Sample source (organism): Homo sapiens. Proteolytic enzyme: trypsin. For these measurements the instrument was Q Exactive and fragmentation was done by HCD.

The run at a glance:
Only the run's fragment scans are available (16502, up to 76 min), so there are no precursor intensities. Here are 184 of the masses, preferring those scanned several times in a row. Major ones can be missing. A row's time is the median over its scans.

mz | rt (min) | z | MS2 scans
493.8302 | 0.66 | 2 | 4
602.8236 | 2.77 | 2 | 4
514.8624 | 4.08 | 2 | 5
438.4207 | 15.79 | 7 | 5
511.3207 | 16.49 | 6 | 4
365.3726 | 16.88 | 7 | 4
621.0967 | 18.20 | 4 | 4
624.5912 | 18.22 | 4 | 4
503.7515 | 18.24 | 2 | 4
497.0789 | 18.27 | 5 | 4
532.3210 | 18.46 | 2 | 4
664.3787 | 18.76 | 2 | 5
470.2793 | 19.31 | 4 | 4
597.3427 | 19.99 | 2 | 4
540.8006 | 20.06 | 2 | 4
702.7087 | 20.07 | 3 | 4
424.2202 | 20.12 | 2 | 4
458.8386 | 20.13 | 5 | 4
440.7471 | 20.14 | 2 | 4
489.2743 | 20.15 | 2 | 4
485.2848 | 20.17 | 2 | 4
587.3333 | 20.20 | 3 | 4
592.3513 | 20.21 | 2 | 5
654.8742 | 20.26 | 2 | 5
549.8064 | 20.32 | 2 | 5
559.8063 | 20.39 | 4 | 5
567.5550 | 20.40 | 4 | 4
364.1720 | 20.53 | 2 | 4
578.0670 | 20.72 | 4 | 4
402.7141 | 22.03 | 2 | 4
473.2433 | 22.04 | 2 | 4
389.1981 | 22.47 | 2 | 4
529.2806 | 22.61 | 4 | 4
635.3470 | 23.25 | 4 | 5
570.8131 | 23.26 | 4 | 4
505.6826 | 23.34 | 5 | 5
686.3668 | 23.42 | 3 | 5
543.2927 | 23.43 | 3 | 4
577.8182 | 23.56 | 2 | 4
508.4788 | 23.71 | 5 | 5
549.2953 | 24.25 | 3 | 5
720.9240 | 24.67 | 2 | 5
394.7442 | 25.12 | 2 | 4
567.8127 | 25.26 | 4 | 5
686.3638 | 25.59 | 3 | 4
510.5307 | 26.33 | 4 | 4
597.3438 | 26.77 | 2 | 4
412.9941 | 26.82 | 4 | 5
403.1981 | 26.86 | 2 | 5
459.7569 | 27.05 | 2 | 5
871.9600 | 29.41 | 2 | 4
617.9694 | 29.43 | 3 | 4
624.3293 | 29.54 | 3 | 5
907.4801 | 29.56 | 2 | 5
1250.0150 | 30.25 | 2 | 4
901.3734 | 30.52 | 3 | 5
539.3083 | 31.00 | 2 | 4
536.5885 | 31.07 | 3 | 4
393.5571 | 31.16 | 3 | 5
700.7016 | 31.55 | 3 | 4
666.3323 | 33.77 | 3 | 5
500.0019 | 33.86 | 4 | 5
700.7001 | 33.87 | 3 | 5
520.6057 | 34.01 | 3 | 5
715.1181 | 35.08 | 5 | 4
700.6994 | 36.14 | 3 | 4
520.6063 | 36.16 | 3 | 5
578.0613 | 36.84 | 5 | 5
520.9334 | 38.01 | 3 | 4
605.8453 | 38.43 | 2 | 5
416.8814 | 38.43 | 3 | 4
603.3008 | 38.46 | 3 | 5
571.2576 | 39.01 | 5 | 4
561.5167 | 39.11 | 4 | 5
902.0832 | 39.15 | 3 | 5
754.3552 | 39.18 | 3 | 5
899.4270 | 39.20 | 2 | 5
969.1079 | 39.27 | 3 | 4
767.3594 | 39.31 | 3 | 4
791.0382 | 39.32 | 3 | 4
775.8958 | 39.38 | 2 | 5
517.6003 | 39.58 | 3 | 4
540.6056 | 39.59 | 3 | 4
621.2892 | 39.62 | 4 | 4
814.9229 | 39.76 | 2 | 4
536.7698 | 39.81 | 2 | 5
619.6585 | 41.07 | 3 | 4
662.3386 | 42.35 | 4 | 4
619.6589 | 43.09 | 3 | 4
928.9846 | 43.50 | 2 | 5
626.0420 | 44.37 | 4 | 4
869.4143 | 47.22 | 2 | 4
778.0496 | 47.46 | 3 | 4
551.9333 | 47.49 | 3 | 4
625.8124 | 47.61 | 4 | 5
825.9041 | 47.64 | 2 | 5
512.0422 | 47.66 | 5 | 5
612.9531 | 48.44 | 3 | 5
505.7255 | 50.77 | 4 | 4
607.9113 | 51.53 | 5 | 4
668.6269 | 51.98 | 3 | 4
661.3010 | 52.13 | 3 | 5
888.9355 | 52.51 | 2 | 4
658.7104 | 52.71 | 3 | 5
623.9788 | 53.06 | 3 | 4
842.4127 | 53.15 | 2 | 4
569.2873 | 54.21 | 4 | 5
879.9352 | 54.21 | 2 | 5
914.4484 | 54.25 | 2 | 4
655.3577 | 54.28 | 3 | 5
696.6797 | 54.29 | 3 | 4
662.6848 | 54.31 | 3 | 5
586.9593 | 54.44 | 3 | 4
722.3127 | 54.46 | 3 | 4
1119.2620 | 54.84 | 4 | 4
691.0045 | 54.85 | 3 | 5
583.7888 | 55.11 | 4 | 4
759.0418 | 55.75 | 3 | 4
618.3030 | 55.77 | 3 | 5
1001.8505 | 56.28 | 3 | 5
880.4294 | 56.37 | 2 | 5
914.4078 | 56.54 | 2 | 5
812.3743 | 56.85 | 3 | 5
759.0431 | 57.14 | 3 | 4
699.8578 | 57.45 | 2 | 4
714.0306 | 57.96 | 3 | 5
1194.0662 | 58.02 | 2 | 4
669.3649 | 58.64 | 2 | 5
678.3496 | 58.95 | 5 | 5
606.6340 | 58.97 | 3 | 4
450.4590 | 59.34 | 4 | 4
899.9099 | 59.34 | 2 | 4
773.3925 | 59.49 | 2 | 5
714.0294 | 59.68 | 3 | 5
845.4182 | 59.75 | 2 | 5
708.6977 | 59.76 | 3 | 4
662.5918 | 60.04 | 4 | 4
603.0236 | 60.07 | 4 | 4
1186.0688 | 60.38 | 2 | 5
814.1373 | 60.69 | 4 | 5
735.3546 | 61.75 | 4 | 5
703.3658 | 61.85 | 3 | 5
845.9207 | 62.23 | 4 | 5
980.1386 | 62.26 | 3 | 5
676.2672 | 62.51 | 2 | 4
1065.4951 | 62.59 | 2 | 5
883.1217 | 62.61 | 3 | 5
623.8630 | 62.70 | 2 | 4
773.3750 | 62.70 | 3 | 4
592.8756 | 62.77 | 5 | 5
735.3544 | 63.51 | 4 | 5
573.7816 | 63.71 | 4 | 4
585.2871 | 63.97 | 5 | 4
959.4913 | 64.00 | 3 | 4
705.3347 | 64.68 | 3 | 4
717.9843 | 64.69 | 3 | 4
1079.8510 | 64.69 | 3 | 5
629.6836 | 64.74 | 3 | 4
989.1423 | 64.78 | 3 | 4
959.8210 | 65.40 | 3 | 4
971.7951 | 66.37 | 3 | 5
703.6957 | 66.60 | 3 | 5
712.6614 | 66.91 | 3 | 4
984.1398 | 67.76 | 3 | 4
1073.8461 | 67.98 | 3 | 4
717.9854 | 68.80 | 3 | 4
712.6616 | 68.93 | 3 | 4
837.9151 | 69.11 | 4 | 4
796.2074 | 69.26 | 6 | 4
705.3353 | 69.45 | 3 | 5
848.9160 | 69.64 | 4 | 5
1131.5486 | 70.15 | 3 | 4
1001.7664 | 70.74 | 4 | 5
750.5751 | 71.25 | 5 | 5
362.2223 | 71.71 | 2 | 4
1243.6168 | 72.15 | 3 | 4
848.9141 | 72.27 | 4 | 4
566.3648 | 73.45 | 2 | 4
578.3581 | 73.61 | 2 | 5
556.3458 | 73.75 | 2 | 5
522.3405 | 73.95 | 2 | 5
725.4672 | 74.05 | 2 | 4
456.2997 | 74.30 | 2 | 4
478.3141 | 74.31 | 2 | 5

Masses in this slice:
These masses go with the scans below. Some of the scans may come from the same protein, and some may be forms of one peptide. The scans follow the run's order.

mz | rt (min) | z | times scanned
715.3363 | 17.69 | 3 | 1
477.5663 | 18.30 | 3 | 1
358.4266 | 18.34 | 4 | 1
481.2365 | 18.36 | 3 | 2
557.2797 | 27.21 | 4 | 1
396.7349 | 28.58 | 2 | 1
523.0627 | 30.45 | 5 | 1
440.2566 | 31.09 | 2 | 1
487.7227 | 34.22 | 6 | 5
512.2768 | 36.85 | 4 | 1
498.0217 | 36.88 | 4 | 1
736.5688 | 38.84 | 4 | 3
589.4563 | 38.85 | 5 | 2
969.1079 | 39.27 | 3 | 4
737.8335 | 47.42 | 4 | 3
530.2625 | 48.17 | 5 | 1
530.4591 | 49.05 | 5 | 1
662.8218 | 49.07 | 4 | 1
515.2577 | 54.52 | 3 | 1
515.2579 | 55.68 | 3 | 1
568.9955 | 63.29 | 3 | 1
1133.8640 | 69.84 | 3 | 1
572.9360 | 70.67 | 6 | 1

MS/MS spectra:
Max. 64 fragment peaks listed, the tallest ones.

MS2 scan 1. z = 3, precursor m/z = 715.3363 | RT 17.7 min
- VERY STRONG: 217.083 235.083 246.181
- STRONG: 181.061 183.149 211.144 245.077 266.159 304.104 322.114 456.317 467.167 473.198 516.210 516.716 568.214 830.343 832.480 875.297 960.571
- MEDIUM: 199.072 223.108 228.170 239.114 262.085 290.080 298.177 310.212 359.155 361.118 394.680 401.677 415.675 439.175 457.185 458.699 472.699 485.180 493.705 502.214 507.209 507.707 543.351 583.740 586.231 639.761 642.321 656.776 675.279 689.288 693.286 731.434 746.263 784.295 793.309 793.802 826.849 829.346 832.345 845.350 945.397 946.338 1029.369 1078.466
Potential peptides:
- HN(-17.03)SYTC(+57.02)EATHKTSTSPIVK: favoured, 75%
- other: outside chance, 25%
Assignments:
y2: 246.18
y4: 456.32
y5: 543.35
y7: 731.43
y8: 832.48
y9: 960.57
b2: 235.08
b3: 322.11
b4: 485.18
b5: 586.23
b6: 746.26
b7: 875.30
b8: 946.34
b11 2+: 656.78
y2-H2O: 228.17
b3-H2O: 304.10
b4-H2O: 467.17
b5-H2O: 568.21
b9-H2O: 1029.37
a4: 457.19
internal SPI: 298.18
internal PIV: 310.21
internal C(+57.02)EA: 361.12

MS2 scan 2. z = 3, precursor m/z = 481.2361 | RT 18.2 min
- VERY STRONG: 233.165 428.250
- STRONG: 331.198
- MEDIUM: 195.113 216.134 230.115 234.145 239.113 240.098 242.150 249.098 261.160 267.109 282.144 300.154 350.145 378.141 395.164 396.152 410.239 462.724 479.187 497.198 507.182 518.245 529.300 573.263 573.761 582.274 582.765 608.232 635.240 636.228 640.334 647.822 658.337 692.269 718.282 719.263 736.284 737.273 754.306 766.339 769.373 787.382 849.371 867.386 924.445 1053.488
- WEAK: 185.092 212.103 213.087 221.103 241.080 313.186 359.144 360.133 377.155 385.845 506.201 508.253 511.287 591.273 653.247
Potential peptides:
- FLQEHEETPPSK: secure, 99%
Assignments:
y2: 234.15
y3: 331.20
y4: 428.25
y5: 529.30
y6: 658.34
y7: 787.38
y8: 924.45
y8 2+: 462.72
y9: 1053.49
y10 2+: 591.27
y11 2+: 647.82
b2: 261.16
y2-H2O: 216.13
y3-H2O: 313.19
y4-H2O: 410.24
y5-H2O: 511.29
y6-H2O: 640.33
y7-H2O: 769.37
y9-H2O 2+: 518.25
y10-H2O 2+: 582.27
y10-NH3 2+: 582.77
a2: 233.17
internal PS: 185.09
internal PP: 195.11
internal EH-CO: 239.11
internal LQ: 242.15
internal EH-H2O: 249.10
internal EH: 267.11
internal PPS: 282.14
internal EHE-H2O: 378.14
internal EHE: 396.15
internal HEET: 497.20
internal LQEH: 508.25

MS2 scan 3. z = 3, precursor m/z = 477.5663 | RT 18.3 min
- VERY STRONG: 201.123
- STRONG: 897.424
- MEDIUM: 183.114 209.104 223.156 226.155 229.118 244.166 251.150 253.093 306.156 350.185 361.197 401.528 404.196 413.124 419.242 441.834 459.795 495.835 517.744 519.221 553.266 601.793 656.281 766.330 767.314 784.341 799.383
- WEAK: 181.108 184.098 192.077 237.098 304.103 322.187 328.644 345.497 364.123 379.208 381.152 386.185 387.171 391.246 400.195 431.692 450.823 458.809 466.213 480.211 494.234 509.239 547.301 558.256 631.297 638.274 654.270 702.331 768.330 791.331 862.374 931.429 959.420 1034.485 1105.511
Potential peptides:
- DLPAHLQHDC(+57.02)PK: secure, 99%
Assignments:
y2: 244.17
y3: 404.20
y4: 519.22
y5: 656.28
y5 2+: 328.64
y6: 784.34
y7: 897.42
y8: 1034.49
y8 2+: 517.74
y9: 1105.51
y9 2+: 553.27
y10 2+: 601.79
y10 3+: 401.53
b2: 229.12
y2-H2O: 226.16
y3-H2O: 386.19
y3-NH3: 387.17
y5-H2O: 638.27
y6-H2O: 766.33
y6-NH3: 767.31
b7-H2O 2+: 379.21
a2: 201.12
internal AH-CO: 181.11
internal AH: 209.10
internal HL-CO: 223.16
internal HL: 251.15
internal HD: 253.09
internal PAH: 306.16
internal AHL: 322.19
internal QHD: 381.15
internal HDC(+57.02): 413.12
internal LPAH: 419.24
internal LQHD: 494.23
internal PAHLQ: 547.30

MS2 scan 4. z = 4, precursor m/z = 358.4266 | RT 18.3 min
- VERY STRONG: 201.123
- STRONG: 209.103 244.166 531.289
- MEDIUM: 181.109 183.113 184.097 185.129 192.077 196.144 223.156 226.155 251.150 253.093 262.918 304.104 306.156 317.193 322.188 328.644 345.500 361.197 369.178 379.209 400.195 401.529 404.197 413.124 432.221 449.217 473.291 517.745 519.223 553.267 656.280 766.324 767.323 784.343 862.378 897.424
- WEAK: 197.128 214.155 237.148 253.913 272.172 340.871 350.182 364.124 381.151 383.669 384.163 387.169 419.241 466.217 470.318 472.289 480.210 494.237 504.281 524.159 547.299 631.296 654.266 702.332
Same neutral mass as scan 3, at another charge and at about the same time. Recurring here: scan 3's y4, y5, y5 2+, y6, y7, y8 2+, y9 2+ and y10 3+.
Potential peptides:
- DLPAHLQHDC(+57.02)PK: secure, 99%
Assignments:
y2: 244.17
y3: 404.20
y4: 519.22
y5: 656.28
y5 2+: 328.64
y6: 784.34
y7: 897.42
y7 2+: 449.22
y8 2+: 517.75
y8 3+: 345.50
y9 2+: 553.27
y9 3+: 369.18
y10 3+: 401.53
y2-H2O: 226.16
y3-NH3: 387.17
y6-H2O: 766.32
y6-H2O 2+: 383.67
y6-NH3 2+: 384.16
a2: 201.12
internal AH-CO: 181.11
internal AH: 209.10
internal HL-CO: 223.16
internal HL: 251.15
internal HD: 253.09
internal PAH: 306.16
internal AHL: 322.19
internal HLQ: 379.21
internal QHD: 381.15
internal HDC(+57.02): 413.12
internal LPAH: 419.24
internal LQHD: 494.24
internal PAHLQ: 547.30

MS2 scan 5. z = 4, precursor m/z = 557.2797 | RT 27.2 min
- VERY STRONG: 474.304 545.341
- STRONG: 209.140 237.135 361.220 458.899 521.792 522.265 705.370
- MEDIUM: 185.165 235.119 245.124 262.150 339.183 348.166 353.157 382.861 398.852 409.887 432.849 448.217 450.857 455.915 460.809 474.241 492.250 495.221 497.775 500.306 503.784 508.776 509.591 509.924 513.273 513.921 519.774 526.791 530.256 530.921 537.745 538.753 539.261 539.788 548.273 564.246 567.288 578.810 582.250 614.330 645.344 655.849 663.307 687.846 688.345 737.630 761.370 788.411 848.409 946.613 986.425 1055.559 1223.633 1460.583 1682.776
Potential peptides:
- HVEESVKPHLAM(+15.99)M(+15.99)C(+57.02)ALVSR: secure, 99%
Assignments:
y2: 262.15
y3: 361.22
y4: 474.30
y5: 545.34
y6: 705.37
b2: 237.14
b4: 495.22
b5: 582.25
b9 2+: 522.27
b10 2+: 578.81
b11 2+: 614.33
b11 3+: 409.89
b12 2+: 687.85
b12 3+: 458.90
b13 2+: 761.37
y2-NH3: 245.12
y6-NH3: 688.35
y7-CH4SO: 788.41
b3-H2O: 348.17
b5-H2O: 564.25
b6-H2O: 663.31
a2: 209.14
internal PH: 235.12

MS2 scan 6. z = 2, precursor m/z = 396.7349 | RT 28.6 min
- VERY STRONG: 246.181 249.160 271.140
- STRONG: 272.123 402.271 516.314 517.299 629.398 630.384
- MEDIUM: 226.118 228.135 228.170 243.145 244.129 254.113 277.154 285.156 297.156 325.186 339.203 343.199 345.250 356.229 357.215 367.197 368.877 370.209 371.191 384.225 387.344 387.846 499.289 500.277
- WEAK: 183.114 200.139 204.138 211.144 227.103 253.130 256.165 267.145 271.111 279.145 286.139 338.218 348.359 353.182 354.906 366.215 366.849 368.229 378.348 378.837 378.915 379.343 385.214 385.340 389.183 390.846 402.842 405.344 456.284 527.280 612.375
Potential peptides:
- YLNGVVK: secure, 98%
Assignments:
y2: 246.18
y3: 345.25
y4: 402.27
y5: 516.31
y6: 629.40
b2: 277.15
y2-H2O: 228.17
y5-NH3: 499.29
y6-NH3: 612.38
a2: 249.16
internal LN-CO: 200.14
internal LN: 228.14
internal GVV: 256.17
internal NGV: 271.14
internal LNG: 285.16
internal NGVV: 370.21
internal LNGV: 384.23

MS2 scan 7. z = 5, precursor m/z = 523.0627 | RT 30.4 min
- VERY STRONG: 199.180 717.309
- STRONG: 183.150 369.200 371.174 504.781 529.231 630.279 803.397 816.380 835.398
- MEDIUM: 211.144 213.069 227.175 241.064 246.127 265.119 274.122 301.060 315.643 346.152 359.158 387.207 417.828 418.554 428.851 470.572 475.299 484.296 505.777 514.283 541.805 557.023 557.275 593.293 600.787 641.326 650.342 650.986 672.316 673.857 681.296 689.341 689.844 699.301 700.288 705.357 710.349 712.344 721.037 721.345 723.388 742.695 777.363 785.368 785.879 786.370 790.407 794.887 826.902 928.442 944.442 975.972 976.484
Potential peptides:
- LLC(+57.02)PLC(+57.02)GKPM(+15.99)REPVQVSTC(+57.02)GHR: probable, 90%
Assignments:
y3: 369.20
y4: 529.23
y4 2+: 265.12
y5: 630.28
y5 2+: 315.64
y6: 717.31
y6 2+: 359.16
y7: 816.38
y8: 944.44
y14 2+: 835.40
y14 3+: 557.28
y17 3+: 672.32
b2: 227.18
b3: 387.21
y6-H2O: 699.30
y6-NH3: 700.29
y14-CH4SO 2+: 803.40
a2: 199.18
internal PL-CO: 183.15
internal PL: 211.14
internal LC(+57.02)-CO: 246.13
internal LC(+57.02): 274.12
internal C(+57.02)GK: 346.15
internal LC(+57.02)P: 371.17

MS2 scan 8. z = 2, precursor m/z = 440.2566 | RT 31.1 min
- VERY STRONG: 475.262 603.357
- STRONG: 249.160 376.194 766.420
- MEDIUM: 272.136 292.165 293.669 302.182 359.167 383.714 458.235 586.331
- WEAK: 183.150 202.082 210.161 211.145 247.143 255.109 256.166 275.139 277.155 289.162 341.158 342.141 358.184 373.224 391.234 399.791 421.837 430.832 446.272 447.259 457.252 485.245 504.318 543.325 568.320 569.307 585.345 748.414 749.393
Potential peptides:
- IYKVSNR: secure, 99%
Assignments:
y2: 289.16
y3: 376.19
y4: 475.26
y5: 603.36
y5 2+: 302.18
y6: 766.42
y6 2+: 383.71
b2: 277.16
b4: 504.32
y2-NH3: 272.14
y3-H2O: 358.18
y3-NH3: 359.17
y4-H2O: 457.25
y4-NH3: 458.24
y5-H2O: 585.35
y5-NH3: 586.33
y5-NH3 2+: 293.67
y6-H2O: 748.41
y6-NH3: 749.39
a2: 249.16
internal SN: 202.08
internal YK: 292.17
internal YKV: 391.23

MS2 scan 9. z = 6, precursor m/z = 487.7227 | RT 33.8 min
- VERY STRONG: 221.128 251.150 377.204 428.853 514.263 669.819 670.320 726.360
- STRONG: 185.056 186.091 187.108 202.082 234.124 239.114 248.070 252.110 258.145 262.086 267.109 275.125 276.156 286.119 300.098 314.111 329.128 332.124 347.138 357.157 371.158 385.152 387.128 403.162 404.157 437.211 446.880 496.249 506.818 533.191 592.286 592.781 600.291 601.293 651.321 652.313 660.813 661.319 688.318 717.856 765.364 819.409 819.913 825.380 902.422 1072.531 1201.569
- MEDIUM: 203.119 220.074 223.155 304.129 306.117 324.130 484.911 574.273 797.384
Potential peptides:
- SNW(+15.99)EAGNTFTC(+57.02)SVLHEGLHNHHTEK: probable, 90%
Assignments:
y2: 276.16
y3: 377.20
y4: 514.26
y5: 651.32
y6: 765.36
y7: 902.42
y9: 1072.53
y10: 1201.57
y10 2+: 601.29
y11 2+: 669.82
y11 3+: 446.88
y12 2+: 726.36
y14 2+: 819.41
b2: 202.08
b3: 404.16
y2-H2O: 258.15
y4-H2O: 496.25
y10-H2O 2+: 592.29
y10-NH3 2+: 592.78
y11-H2O 2+: 660.81
y12-NH3 2+: 717.86
b2-NH3: 185.06
b3-NH3: 387.13
internal SV: 187.11
internal C(+57.02)S-CO: 220.07
internal LH-CO: 223.16
internal HT: 239.11
internal C(+57.02)S: 248.07
internal LH: 251.15
internal HN: 252.11
internal TC(+57.02): 262.09
internal HE: 267.11
internal HH: 275.13
internal W(+15.99)E-CO: 304.13
internal HEG-H2O: 306.12
internal W(+15.99)E-H2O: 314.11
internal HEG: 324.13
internal C(+57.02)SV-H2O: 329.13
internal W(+15.99)E: 332.12
internal C(+57.02)SV: 347.14
internal W(+15.99)EA-H2O: 385.15
internal W(+15.99)EA: 403.16
internal LHEG: 437.21
y11-H2O 2+ 13C: 661.32
y11 2+ 13C: 670.32
y14 2+ 13C: 819.91

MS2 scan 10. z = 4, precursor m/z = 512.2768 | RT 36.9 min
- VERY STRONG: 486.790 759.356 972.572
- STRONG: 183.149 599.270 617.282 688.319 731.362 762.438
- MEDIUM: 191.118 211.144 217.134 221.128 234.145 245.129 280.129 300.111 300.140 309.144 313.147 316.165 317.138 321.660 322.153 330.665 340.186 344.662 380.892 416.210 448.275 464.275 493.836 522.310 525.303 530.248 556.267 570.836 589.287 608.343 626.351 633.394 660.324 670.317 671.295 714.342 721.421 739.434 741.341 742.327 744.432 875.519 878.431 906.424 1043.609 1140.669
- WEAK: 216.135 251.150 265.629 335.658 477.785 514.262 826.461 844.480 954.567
Potential peptides:
- C(+57.02)RVNSAAFPAPIEK(+57.02)TISK: probable, 90%
Assignments:
y2: 234.15
y4: 448.28
y5: 633.39
y6: 762.44
y7: 875.52
y8: 972.57
y8 2+: 486.79
y9: 1043.61
y9 2+: 522.31
y10: 1140.67
y10 2+: 570.84
y10 3+: 380.89
b2: 317.14
b3: 416.21
b4: 530.25
b4 2+: 265.63
b5: 617.28
b5 2+: 309.14
b6: 688.32
b6 2+: 344.66
b7: 759.36
b8: 906.42
y2-H2O: 216.14
y8-H2O: 954.57
y8-H2O 2+: 477.79
b2-NH3: 300.11
b5-H2O: 599.27
b5-H2O 2+: 300.14
b6-NH3: 671.30
b6-H2O 2+: 335.66
b7-H2O: 741.34
b7-NH3: 742.33
a5: 589.29
a6: 660.32
a7: 731.36
a8: 878.43
internal PI-CO: 183.15
internal PI: 211.14
internal FP-CO: 217.13
internal FP: 245.13
internal AFP: 316.17
internal PIE: 340.19
internal PIEK(+57.02): 525.30
internal PIEK(+57.02)T: 626.35
internal PIEK(+57.02)TI: 739.43

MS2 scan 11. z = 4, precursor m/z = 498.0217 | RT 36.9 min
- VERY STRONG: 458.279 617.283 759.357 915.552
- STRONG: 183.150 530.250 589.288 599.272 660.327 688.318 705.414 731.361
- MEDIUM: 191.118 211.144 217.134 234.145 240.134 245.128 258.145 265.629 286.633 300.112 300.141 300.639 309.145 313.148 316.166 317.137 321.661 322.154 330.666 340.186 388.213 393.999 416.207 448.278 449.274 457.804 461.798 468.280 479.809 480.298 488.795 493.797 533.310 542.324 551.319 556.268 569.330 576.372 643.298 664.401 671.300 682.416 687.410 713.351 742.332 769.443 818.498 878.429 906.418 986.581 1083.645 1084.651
Relative to scan 10, the neutral mass is about 57.02 Da lighter. Shared peaks include that scan's b4 2+, b5, b5 2+, b6, b7, b8, y2 and y4. Moved by the same mass, divided by the ion's charge: that scan's y5 to 576.37, y6 to 705.41, y7 to 818.50, y8 to 915.55, y8 2+ to 458.28.
Potential peptides:
- C(+57.02)RVNSAAFPAPIEKTISK: secure, 99%
Assignments:
y2: 234.15
y4: 448.28
y5: 576.37
y6: 705.41
y7: 818.50
y8: 915.55
y8 2+: 458.28
y9: 986.58
y9 2+: 493.80
y10: 1083.65
y10 2+: 542.32
b2: 317.14
b3: 416.21
b4: 530.25
b4 2+: 265.63
b5: 617.28
b5 2+: 309.15
b6: 688.32
b7: 759.36
b8: 906.42
y6-H2O: 687.41
y8-H2O 2+: 449.27
b2-NH3: 300.11
b5-H2O: 599.27
b5-H2O 2+: 300.14
b7-NH3: 742.33
a3: 388.21
a5: 589.29
a6: 660.33
a7: 731.36
a8: 878.43
internal PI-CO: 183.15
internal PI: 211.14
internal FP-CO: 217.13
internal EK-H2O: 240.13
internal FP: 245.13
internal EK: 258.15
internal AFP: 316.17
internal PIE: 340.19
internal PIEK: 468.28
internal PIEKT: 569.33
internal PIEKTI: 682.42
y10 13C: 1084.65

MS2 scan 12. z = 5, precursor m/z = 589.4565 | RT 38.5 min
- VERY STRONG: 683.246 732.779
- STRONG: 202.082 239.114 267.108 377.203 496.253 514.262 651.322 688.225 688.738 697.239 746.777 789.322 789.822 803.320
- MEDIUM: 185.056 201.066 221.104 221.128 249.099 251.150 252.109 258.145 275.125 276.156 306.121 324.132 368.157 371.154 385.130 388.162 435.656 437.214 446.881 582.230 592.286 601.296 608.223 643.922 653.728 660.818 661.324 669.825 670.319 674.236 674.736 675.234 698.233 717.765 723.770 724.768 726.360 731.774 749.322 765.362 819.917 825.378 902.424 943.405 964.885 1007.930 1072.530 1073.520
Relative to scan 9, the neutral mass is about 21.95 Da heavier. Recurring here: scan 9's y5, y6, y7, y9, y10 2+, y11 2+, y11 3+ and y12 2+.
Potential peptides:
- SNWEAGNTFTC(+57.02)SVLHEGLHNHHTEK plus a calcium ion in place of two protons (+37.947 Da), site not determined: probable, 90%
Assignments:
y2: 276.16
y3: 377.20
y4: 514.26
y5: 651.32
y6: 765.36
y7: 902.42
y9: 1072.53
y10 2+: 601.30
y11 2+: 669.83
y11 3+: 446.88
y12 2+: 726.36
b2: 202.08
b3: 388.16
b17 2+: 964.89
y2-H2O: 258.15
y4-H2O: 496.25
y10-H2O 2+: 592.29
y11-H2O 2+: 660.82
b2-NH3: 185.06
internal HEG-H2O: 306.12
internal HEG: 324.13
internal HTE: 368.16
internal LHEG: 437.21
y11-H2O 2+ 13C: 661.32

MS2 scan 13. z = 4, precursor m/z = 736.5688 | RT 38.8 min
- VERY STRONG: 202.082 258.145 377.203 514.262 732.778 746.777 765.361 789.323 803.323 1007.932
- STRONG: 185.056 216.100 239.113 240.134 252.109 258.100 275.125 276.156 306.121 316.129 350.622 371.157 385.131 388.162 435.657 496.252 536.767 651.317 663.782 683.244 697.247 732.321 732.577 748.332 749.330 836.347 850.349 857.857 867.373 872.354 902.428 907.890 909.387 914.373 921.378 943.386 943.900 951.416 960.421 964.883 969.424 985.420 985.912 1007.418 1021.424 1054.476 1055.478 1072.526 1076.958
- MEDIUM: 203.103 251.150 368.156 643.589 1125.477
Potential peptides:
- SNWEAGNTFTC(+57.02)SVLHEGLHNHHTEK and a calcium ion in place of two protons (+37.947 Da), position not fixed by the fragments: uncertain, 40%
- other: uncertain, 60%
Assignments:
y2: 276.16
y3: 377.20
y4: 514.26
y5: 651.32
y6: 765.36
y7: 902.43
y9: 1072.53
y9 2+: 536.77
b2: 202.08
b3: 388.16
b17 2+: 964.88
b18 2+: 1021.42
y2-H2O: 258.15
y4-H2O: 496.25
y6-NH3: 748.33
b2-NH3: 185.06
p-NH3 4+: 732.32
internal HTE: 368.16
p-NH3 4+ 13C: 732.58

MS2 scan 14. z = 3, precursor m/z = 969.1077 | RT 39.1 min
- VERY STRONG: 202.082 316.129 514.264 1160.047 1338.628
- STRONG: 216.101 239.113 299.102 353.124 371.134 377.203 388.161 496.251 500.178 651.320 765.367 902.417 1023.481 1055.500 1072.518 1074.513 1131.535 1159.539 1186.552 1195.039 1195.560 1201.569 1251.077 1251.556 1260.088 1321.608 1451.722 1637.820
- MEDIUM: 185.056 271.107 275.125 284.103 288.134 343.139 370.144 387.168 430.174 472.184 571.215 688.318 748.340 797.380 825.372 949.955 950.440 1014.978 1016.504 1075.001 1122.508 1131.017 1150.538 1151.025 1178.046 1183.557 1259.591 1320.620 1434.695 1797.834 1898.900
Against scan 9, the neutral mass is about 15.99 Da lighter. Shared peaks include that scan's b2, y3, y4, y5, y6, y7, y9 and y10. Moved by the same mass: that scan's b3 to 388.16.
Potential peptides:
- SNWEAGNTFTC(+57.02)SVLHEGLHNHHTEK: secure, 99%
Assignments:
y3: 377.20
y4: 514.26
y5: 651.32
y6: 765.37
y7: 902.42
y9: 1072.52
y10: 1201.57
y11: 1338.63
y12: 1451.72
y14: 1637.82
y15: 1797.83
y16: 1898.90
y16 2+: 949.96
y17 2+: 1023.48
y19 2+: 1131.02
y20 2+: 1159.54
y21 2+: 1195.04
y22 2+: 1259.59
b2: 202.08
b3: 388.16
y4-H2O: 496.25
y6-NH3: 748.34
y9-NH3: 1055.50
y10-H2O: 1183.56
y11-H2O: 1320.62
y11-NH3: 1321.61
y12-NH3: 1434.70
y17-NH3 2+: 1014.98
y19-NH3 2+: 1122.51
y20-H2O 2+: 1150.54
y20-NH3 2+: 1151.03
y21-NH3 2+: 1186.55
y22-NH3 2+: 1251.08
b2-NH3: 185.06
b3-H2O: 370.14
b3-NH3: 371.13
b4-NH3: 500.18
b5-NH3: 571.22
internal HT: 239.11
internal HH: 275.13
internal WE-CO: 288.13
internal WE: 316.13
internal WEA: 387.17
internal NWE: 430.17
y20 2+ 13C: 1160.05
y22 2+ 13C: 1260.09

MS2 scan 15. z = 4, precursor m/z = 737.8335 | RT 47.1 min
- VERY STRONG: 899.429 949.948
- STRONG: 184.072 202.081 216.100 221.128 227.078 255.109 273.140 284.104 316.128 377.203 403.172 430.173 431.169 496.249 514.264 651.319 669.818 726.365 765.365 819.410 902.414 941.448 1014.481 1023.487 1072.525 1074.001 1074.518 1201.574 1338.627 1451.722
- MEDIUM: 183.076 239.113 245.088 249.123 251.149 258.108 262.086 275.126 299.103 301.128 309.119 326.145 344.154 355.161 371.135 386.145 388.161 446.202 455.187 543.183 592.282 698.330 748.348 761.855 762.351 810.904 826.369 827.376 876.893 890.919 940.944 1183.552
Relative to scan 14, the neutral mass is about 43.00 Da heavier. The peaks in common include scan 14's y6, y7, y9, y10, y11, y12, y16 2+ and y17 2+. Shifted by that mass: scan 14's b2 to 245.09, b3 to 431.17.
Potential peptides:
- (+43.01)-SNWEAGNTFTC(+57.02)SVLHEGLHNHHTEK: favoured, 65%
- other: outside chance, 35%
Assignments:
y3: 377.20
y4: 514.26
y5: 651.32
y6: 765.37
y7: 902.41
y9: 1072.53
y10: 1201.57
y11: 1338.63
y11 2+: 669.82
y12: 1451.72
y12 2+: 726.37
y14 2+: 819.41
y15 2+: 899.43
y16 2+: 949.95
y17 2+: 1023.49
y18 2+: 1074.00
b2: 245.09
b3: 431.17
y4-H2O: 496.25
y4-NH3 2+: 249.12
y6-NH3: 748.35
y10-H2O: 1183.55
y10-H2O 2+: 592.28
y14-NH3 2+: 810.90
y15-NH3 2+: 890.92
y16-H2O 2+: 940.94
y16-NH3 2+: 941.45
y17-H2O 2+: 1014.48
b2-H2O: 227.08
b4-NH3: 543.18
a3: 403.17
internal NT: 216.10
internal HT: 239.11
internal LH: 251.15
internal EAG: 258.11
internal TC(+57.02): 262.09
internal HH: 275.13
internal NW: 301.13
internal WE: 316.13
internal AGNT: 344.15
internal NWE: 430.17

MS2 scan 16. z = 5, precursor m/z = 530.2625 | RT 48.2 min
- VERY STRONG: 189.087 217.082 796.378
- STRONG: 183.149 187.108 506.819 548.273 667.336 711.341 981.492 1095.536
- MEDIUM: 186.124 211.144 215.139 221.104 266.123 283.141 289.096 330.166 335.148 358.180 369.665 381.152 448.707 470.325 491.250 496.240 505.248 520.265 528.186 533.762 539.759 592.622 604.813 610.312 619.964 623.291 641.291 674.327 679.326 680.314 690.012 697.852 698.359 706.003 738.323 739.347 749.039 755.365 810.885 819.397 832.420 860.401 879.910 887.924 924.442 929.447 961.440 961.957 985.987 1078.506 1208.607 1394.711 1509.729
Potential peptides:
- SVSELPIM(+15.99)HQDWLNGKEFK(+57.02)C(+57.02)R: probable, 85%
- other: outside chance, 15%
Assignments:
y2: 335.15
y3: 520.27
y4: 667.34
y5: 796.38
y7: 981.49
y7 2+: 491.25
y8: 1095.54
y8 2+: 548.27
y9: 1208.61
y9 2+: 604.81
y10: 1394.71
y10 2+: 697.85
y11: 1509.73
y11 2+: 755.37
y12 2+: 819.40
y13 2+: 887.92
y14 2+: 961.44
y14 3+: 641.29
y16 3+: 711.34
y17 3+: 749.04
b2: 187.11
y8-NH3: 1078.51
y8-NH3 2+: 539.76
y12-NH3 2+: 810.89
y14-CH4SO 2+: 929.45
internal LP-CO: 183.15
internal GK: 186.12
internal SE-CO: 189.09
internal LP: 211.14
internal SE: 217.08
internal HQ: 266.12
internal SEL: 330.17
internal PIM(+15.99): 358.18
internal HQD: 381.15
internal M(+15.99)HQD: 528.19
internal PIM(+15.99)HQD: 738.32
y10 2+ 13C: 698.36

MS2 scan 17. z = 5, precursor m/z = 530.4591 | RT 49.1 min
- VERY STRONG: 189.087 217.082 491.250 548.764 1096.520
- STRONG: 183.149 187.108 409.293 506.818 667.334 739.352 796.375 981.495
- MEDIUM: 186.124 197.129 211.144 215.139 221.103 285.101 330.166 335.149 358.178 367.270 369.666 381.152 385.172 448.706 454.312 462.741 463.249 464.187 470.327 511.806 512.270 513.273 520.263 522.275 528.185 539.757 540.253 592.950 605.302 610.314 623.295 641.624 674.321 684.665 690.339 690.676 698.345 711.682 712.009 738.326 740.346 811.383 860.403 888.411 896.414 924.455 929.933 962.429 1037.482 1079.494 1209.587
Potential peptides: no reliable match

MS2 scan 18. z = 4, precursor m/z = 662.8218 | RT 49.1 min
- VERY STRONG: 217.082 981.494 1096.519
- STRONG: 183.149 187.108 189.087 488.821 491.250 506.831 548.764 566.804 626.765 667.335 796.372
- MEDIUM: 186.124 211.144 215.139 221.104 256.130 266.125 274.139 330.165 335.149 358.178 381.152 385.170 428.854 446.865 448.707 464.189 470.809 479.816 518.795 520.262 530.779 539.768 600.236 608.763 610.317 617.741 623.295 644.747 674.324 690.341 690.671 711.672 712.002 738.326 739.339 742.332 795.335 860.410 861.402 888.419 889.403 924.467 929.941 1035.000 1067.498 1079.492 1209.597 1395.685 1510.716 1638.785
Relative to scan 16, this peptide measures about 0.98 Da heavier. The peaks in common include that scan's b2 and y2. Shifted by that mass, divided by the ion's charge: that scan's y8 to 1096.52, y8 2+ to 548.76, y9 to 1209.60, y10 to 1395.69, y11 to 1510.72.
Potential peptides:
- SVSELPIM(+15.99)HQDWLNGK(+58.01)EFKC(+57.02)R: uncertain, 50%
- SVSELPIM(+15.99)HQDWLNGKEFK(+58.01)C(+57.02)R: outside chance, 5%
- other: uncertain, 45%
Assignments for the leading candidate:
y2: 335.15
y4: 610.32
y8: 1096.52
y8 2+: 548.76
y9: 1209.60
y10: 1395.69
y11: 1510.72
y12: 1638.79
y13 2+: 888.42
y16 3+: 711.67
b2: 187.11
b3: 274.14
y8-NH3: 1079.49
y8-H2O 2+: 539.77
b3-H2O: 256.13
b4-H2O: 385.17
internal SEL: 330.17
internal PIM(+15.99): 358.18
internal HQD: 381.15
internal PIM(+15.99)HQ: 623.30
internal PIM(+15.99)HQD: 738.33
y16 3+ 13C: 712.00

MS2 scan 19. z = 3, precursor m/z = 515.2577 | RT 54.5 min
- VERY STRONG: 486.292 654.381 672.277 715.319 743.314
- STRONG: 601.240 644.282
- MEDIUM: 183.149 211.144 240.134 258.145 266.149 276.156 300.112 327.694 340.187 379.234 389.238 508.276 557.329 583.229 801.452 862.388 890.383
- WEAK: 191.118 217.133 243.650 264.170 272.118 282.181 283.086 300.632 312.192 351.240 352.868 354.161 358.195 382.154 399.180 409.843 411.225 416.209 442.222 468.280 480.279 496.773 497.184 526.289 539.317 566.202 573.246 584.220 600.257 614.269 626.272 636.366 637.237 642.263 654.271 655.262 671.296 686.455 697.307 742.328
Potential peptides: not identified

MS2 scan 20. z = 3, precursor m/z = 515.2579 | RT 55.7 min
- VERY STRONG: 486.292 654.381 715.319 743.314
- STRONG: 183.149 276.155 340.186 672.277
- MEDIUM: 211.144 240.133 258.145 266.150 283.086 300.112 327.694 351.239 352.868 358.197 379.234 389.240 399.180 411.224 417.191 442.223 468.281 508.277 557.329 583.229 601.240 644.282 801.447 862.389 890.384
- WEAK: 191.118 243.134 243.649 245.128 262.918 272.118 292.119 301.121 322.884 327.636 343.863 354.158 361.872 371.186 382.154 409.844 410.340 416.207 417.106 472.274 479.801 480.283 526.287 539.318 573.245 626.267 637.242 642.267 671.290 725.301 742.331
Potential peptides: none found

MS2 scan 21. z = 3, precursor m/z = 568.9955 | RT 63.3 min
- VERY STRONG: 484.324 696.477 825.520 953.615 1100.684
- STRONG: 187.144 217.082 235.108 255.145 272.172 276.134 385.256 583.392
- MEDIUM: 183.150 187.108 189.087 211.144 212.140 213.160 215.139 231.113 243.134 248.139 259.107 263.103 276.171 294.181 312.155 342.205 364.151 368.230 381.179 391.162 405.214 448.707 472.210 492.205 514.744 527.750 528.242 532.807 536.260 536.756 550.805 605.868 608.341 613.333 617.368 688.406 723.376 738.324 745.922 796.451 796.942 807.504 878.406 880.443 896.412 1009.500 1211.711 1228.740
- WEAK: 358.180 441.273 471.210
Potential peptides:
- ITDFQFKELVVLPR: secure, 99%
Assignments:
y2: 272.17
y3: 385.26
y4: 484.32
y5: 583.39
y6: 696.48
y7: 825.52
y8: 953.62
y9: 1100.68
y10: 1228.74
y11 2+: 688.41
y12 2+: 745.92
y13 2+: 796.45
b2: 215.14
b8: 1009.50
y2-NH3: 255.15
y3-NH3: 368.23
y7-H2O: 807.50
y10-NH3: 1211.71
y10-H2O 2+: 605.87
b3-H2O: 312.16
a2: 187.14
internal LP-CO: 183.15
internal TD-CO: 189.09
internal LP: 211.14
internal LV: 213.16
internal TD: 217.08
internal DF-CO: 235.11
internal EL: 243.13
internal FQ-CO: 248.14
internal DF: 263.10
internal FQ: 276.13
internal FK: 276.17
internal ELV: 342.21
internal TDF: 364.15
internal DFQ: 391.16
internal FKE: 405.21
internal ELVV: 441.27

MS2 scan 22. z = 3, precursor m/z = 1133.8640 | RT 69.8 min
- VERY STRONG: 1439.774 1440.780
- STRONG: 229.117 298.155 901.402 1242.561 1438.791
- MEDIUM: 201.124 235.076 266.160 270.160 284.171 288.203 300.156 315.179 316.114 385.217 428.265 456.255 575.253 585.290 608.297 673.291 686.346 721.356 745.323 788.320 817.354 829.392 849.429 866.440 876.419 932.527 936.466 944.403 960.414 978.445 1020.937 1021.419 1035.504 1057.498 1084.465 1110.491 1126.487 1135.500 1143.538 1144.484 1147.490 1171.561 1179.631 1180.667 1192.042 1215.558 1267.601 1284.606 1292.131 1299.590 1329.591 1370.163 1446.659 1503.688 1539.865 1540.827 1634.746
Potential peptides:
- EAGTESRFKQWTSMM(+15.99)EGLPSVATQEANMHK at M+2: outside chance, 15%
- EAGTESRFKQWTSM(+15.99)MEGLPSVATQEANMHK at M+2: outside chance, 15%
- EAGTESRFKQWTSMMEGLPSVATQEANM(+15.99)HK at M+2: outside chance, 10%
- other: uncertain, 60%
Assignments for the leading candidate:
y2: 284.17
y11: 1215.56
y11 2+: 608.30
y29 2+: 1634.75
b20 2+: 1135.50
y2-H2O: 266.16
y25-H2O 2+: 1446.66
b20-H2O 2+: 1126.49

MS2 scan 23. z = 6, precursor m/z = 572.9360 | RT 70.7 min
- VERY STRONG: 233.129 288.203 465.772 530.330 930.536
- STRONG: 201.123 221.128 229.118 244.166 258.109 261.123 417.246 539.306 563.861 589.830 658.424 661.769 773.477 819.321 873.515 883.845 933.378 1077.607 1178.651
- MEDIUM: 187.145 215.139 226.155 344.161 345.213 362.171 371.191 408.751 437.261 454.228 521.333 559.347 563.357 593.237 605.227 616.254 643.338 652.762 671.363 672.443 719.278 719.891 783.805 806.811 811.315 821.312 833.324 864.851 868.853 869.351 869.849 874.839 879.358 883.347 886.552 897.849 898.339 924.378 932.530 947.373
Potential peptides: no peptide assigned

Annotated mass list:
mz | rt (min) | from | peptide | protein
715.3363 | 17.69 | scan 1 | HN(-17.03)SYTC(+57.02)EATHKTSTSPIVK (uncertain) | -
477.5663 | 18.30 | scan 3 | DLPAHLQHDC(+57.02)PK | TRAF4
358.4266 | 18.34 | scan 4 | DLPAHLQHDC(+57.02)PK | TRAF4
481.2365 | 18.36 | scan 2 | FLQEHEETPPSK | CDIN1
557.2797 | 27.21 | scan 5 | HVEESVKPHLAM(+15.99)M(+15.99)C(+57.02)ALVSR | TRAF4
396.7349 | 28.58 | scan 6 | YLNGVVK | CDIN1
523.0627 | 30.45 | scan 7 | LLC(+57.02)PLC(+57.02)GKPM(+15.99)REPVQVSTC(+57.02)GHR | TRAF4
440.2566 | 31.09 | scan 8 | IYKVSNR | -
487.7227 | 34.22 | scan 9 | SNW(+15.99)EAGNTFTC(+57.02)SVLHEGLHNHHTEK | -
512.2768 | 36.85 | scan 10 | C(+57.02)RVNSAAFPAPIEK(+57.02)TISK | -
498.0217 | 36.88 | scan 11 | C(+57.02)RVNSAAFPAPIEKTISK | -
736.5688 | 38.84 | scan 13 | SNWEAGNTFTC(+57.02)SVLHEGLHNHHTEK with a calcium ion in place of two protons (+37.947 Da); the site is not settled (only a guess) | -
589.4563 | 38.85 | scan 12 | SNWEAGNTFTC(+57.02)SVLHEGLHNHHTEK with a calcium ion in place of two protons (+37.947 Da); the site is not settled | -
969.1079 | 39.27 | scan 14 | SNWEAGNTFTC(+57.02)SVLHEGLHNHHTEK | -
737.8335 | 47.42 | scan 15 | (+43.01)-SNWEAGNTFTC(+57.02)SVLHEGLHNHHTEK (uncertain) | -
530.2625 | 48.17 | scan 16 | SVSELPIM(+15.99)HQDWLNGKEFK(+57.02)C(+57.02)R | -
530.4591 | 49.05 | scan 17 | unknown | -
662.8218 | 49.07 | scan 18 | SVSELPIM(+15.99)HQDWLNGK(+58.01)EFKC(+57.02)R (uncertain) | -
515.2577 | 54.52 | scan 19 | unknown | -
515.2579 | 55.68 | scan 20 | unknown | -
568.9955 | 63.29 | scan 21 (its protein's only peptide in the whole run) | ITDFQFKELVVLPR | MOB2 (rests on one peptide)
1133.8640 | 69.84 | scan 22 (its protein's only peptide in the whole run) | EAGTESRFKQWTSMM(+15.99)EGLPSVATQEANMHK at M+2 (only a guess) | TNRC6B, if the peptide is right (rests on one peptide)
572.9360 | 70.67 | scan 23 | unknown | -

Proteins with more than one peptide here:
- Scans 2 and 6: 2 peptides of CDAN1-interacting nuclease 1 (CDIN1, Q9Y2V0). These scans cover residues 72-78 and 107-118 of its 281 residues.
- Scans 3, 4, 5 and 7: 3 peptides of TNF receptor-associated factor 4 (TRAF4, Q9BUZ4). These scans cover residues 16-37, 125-136 and 269-287 of its 470 residues.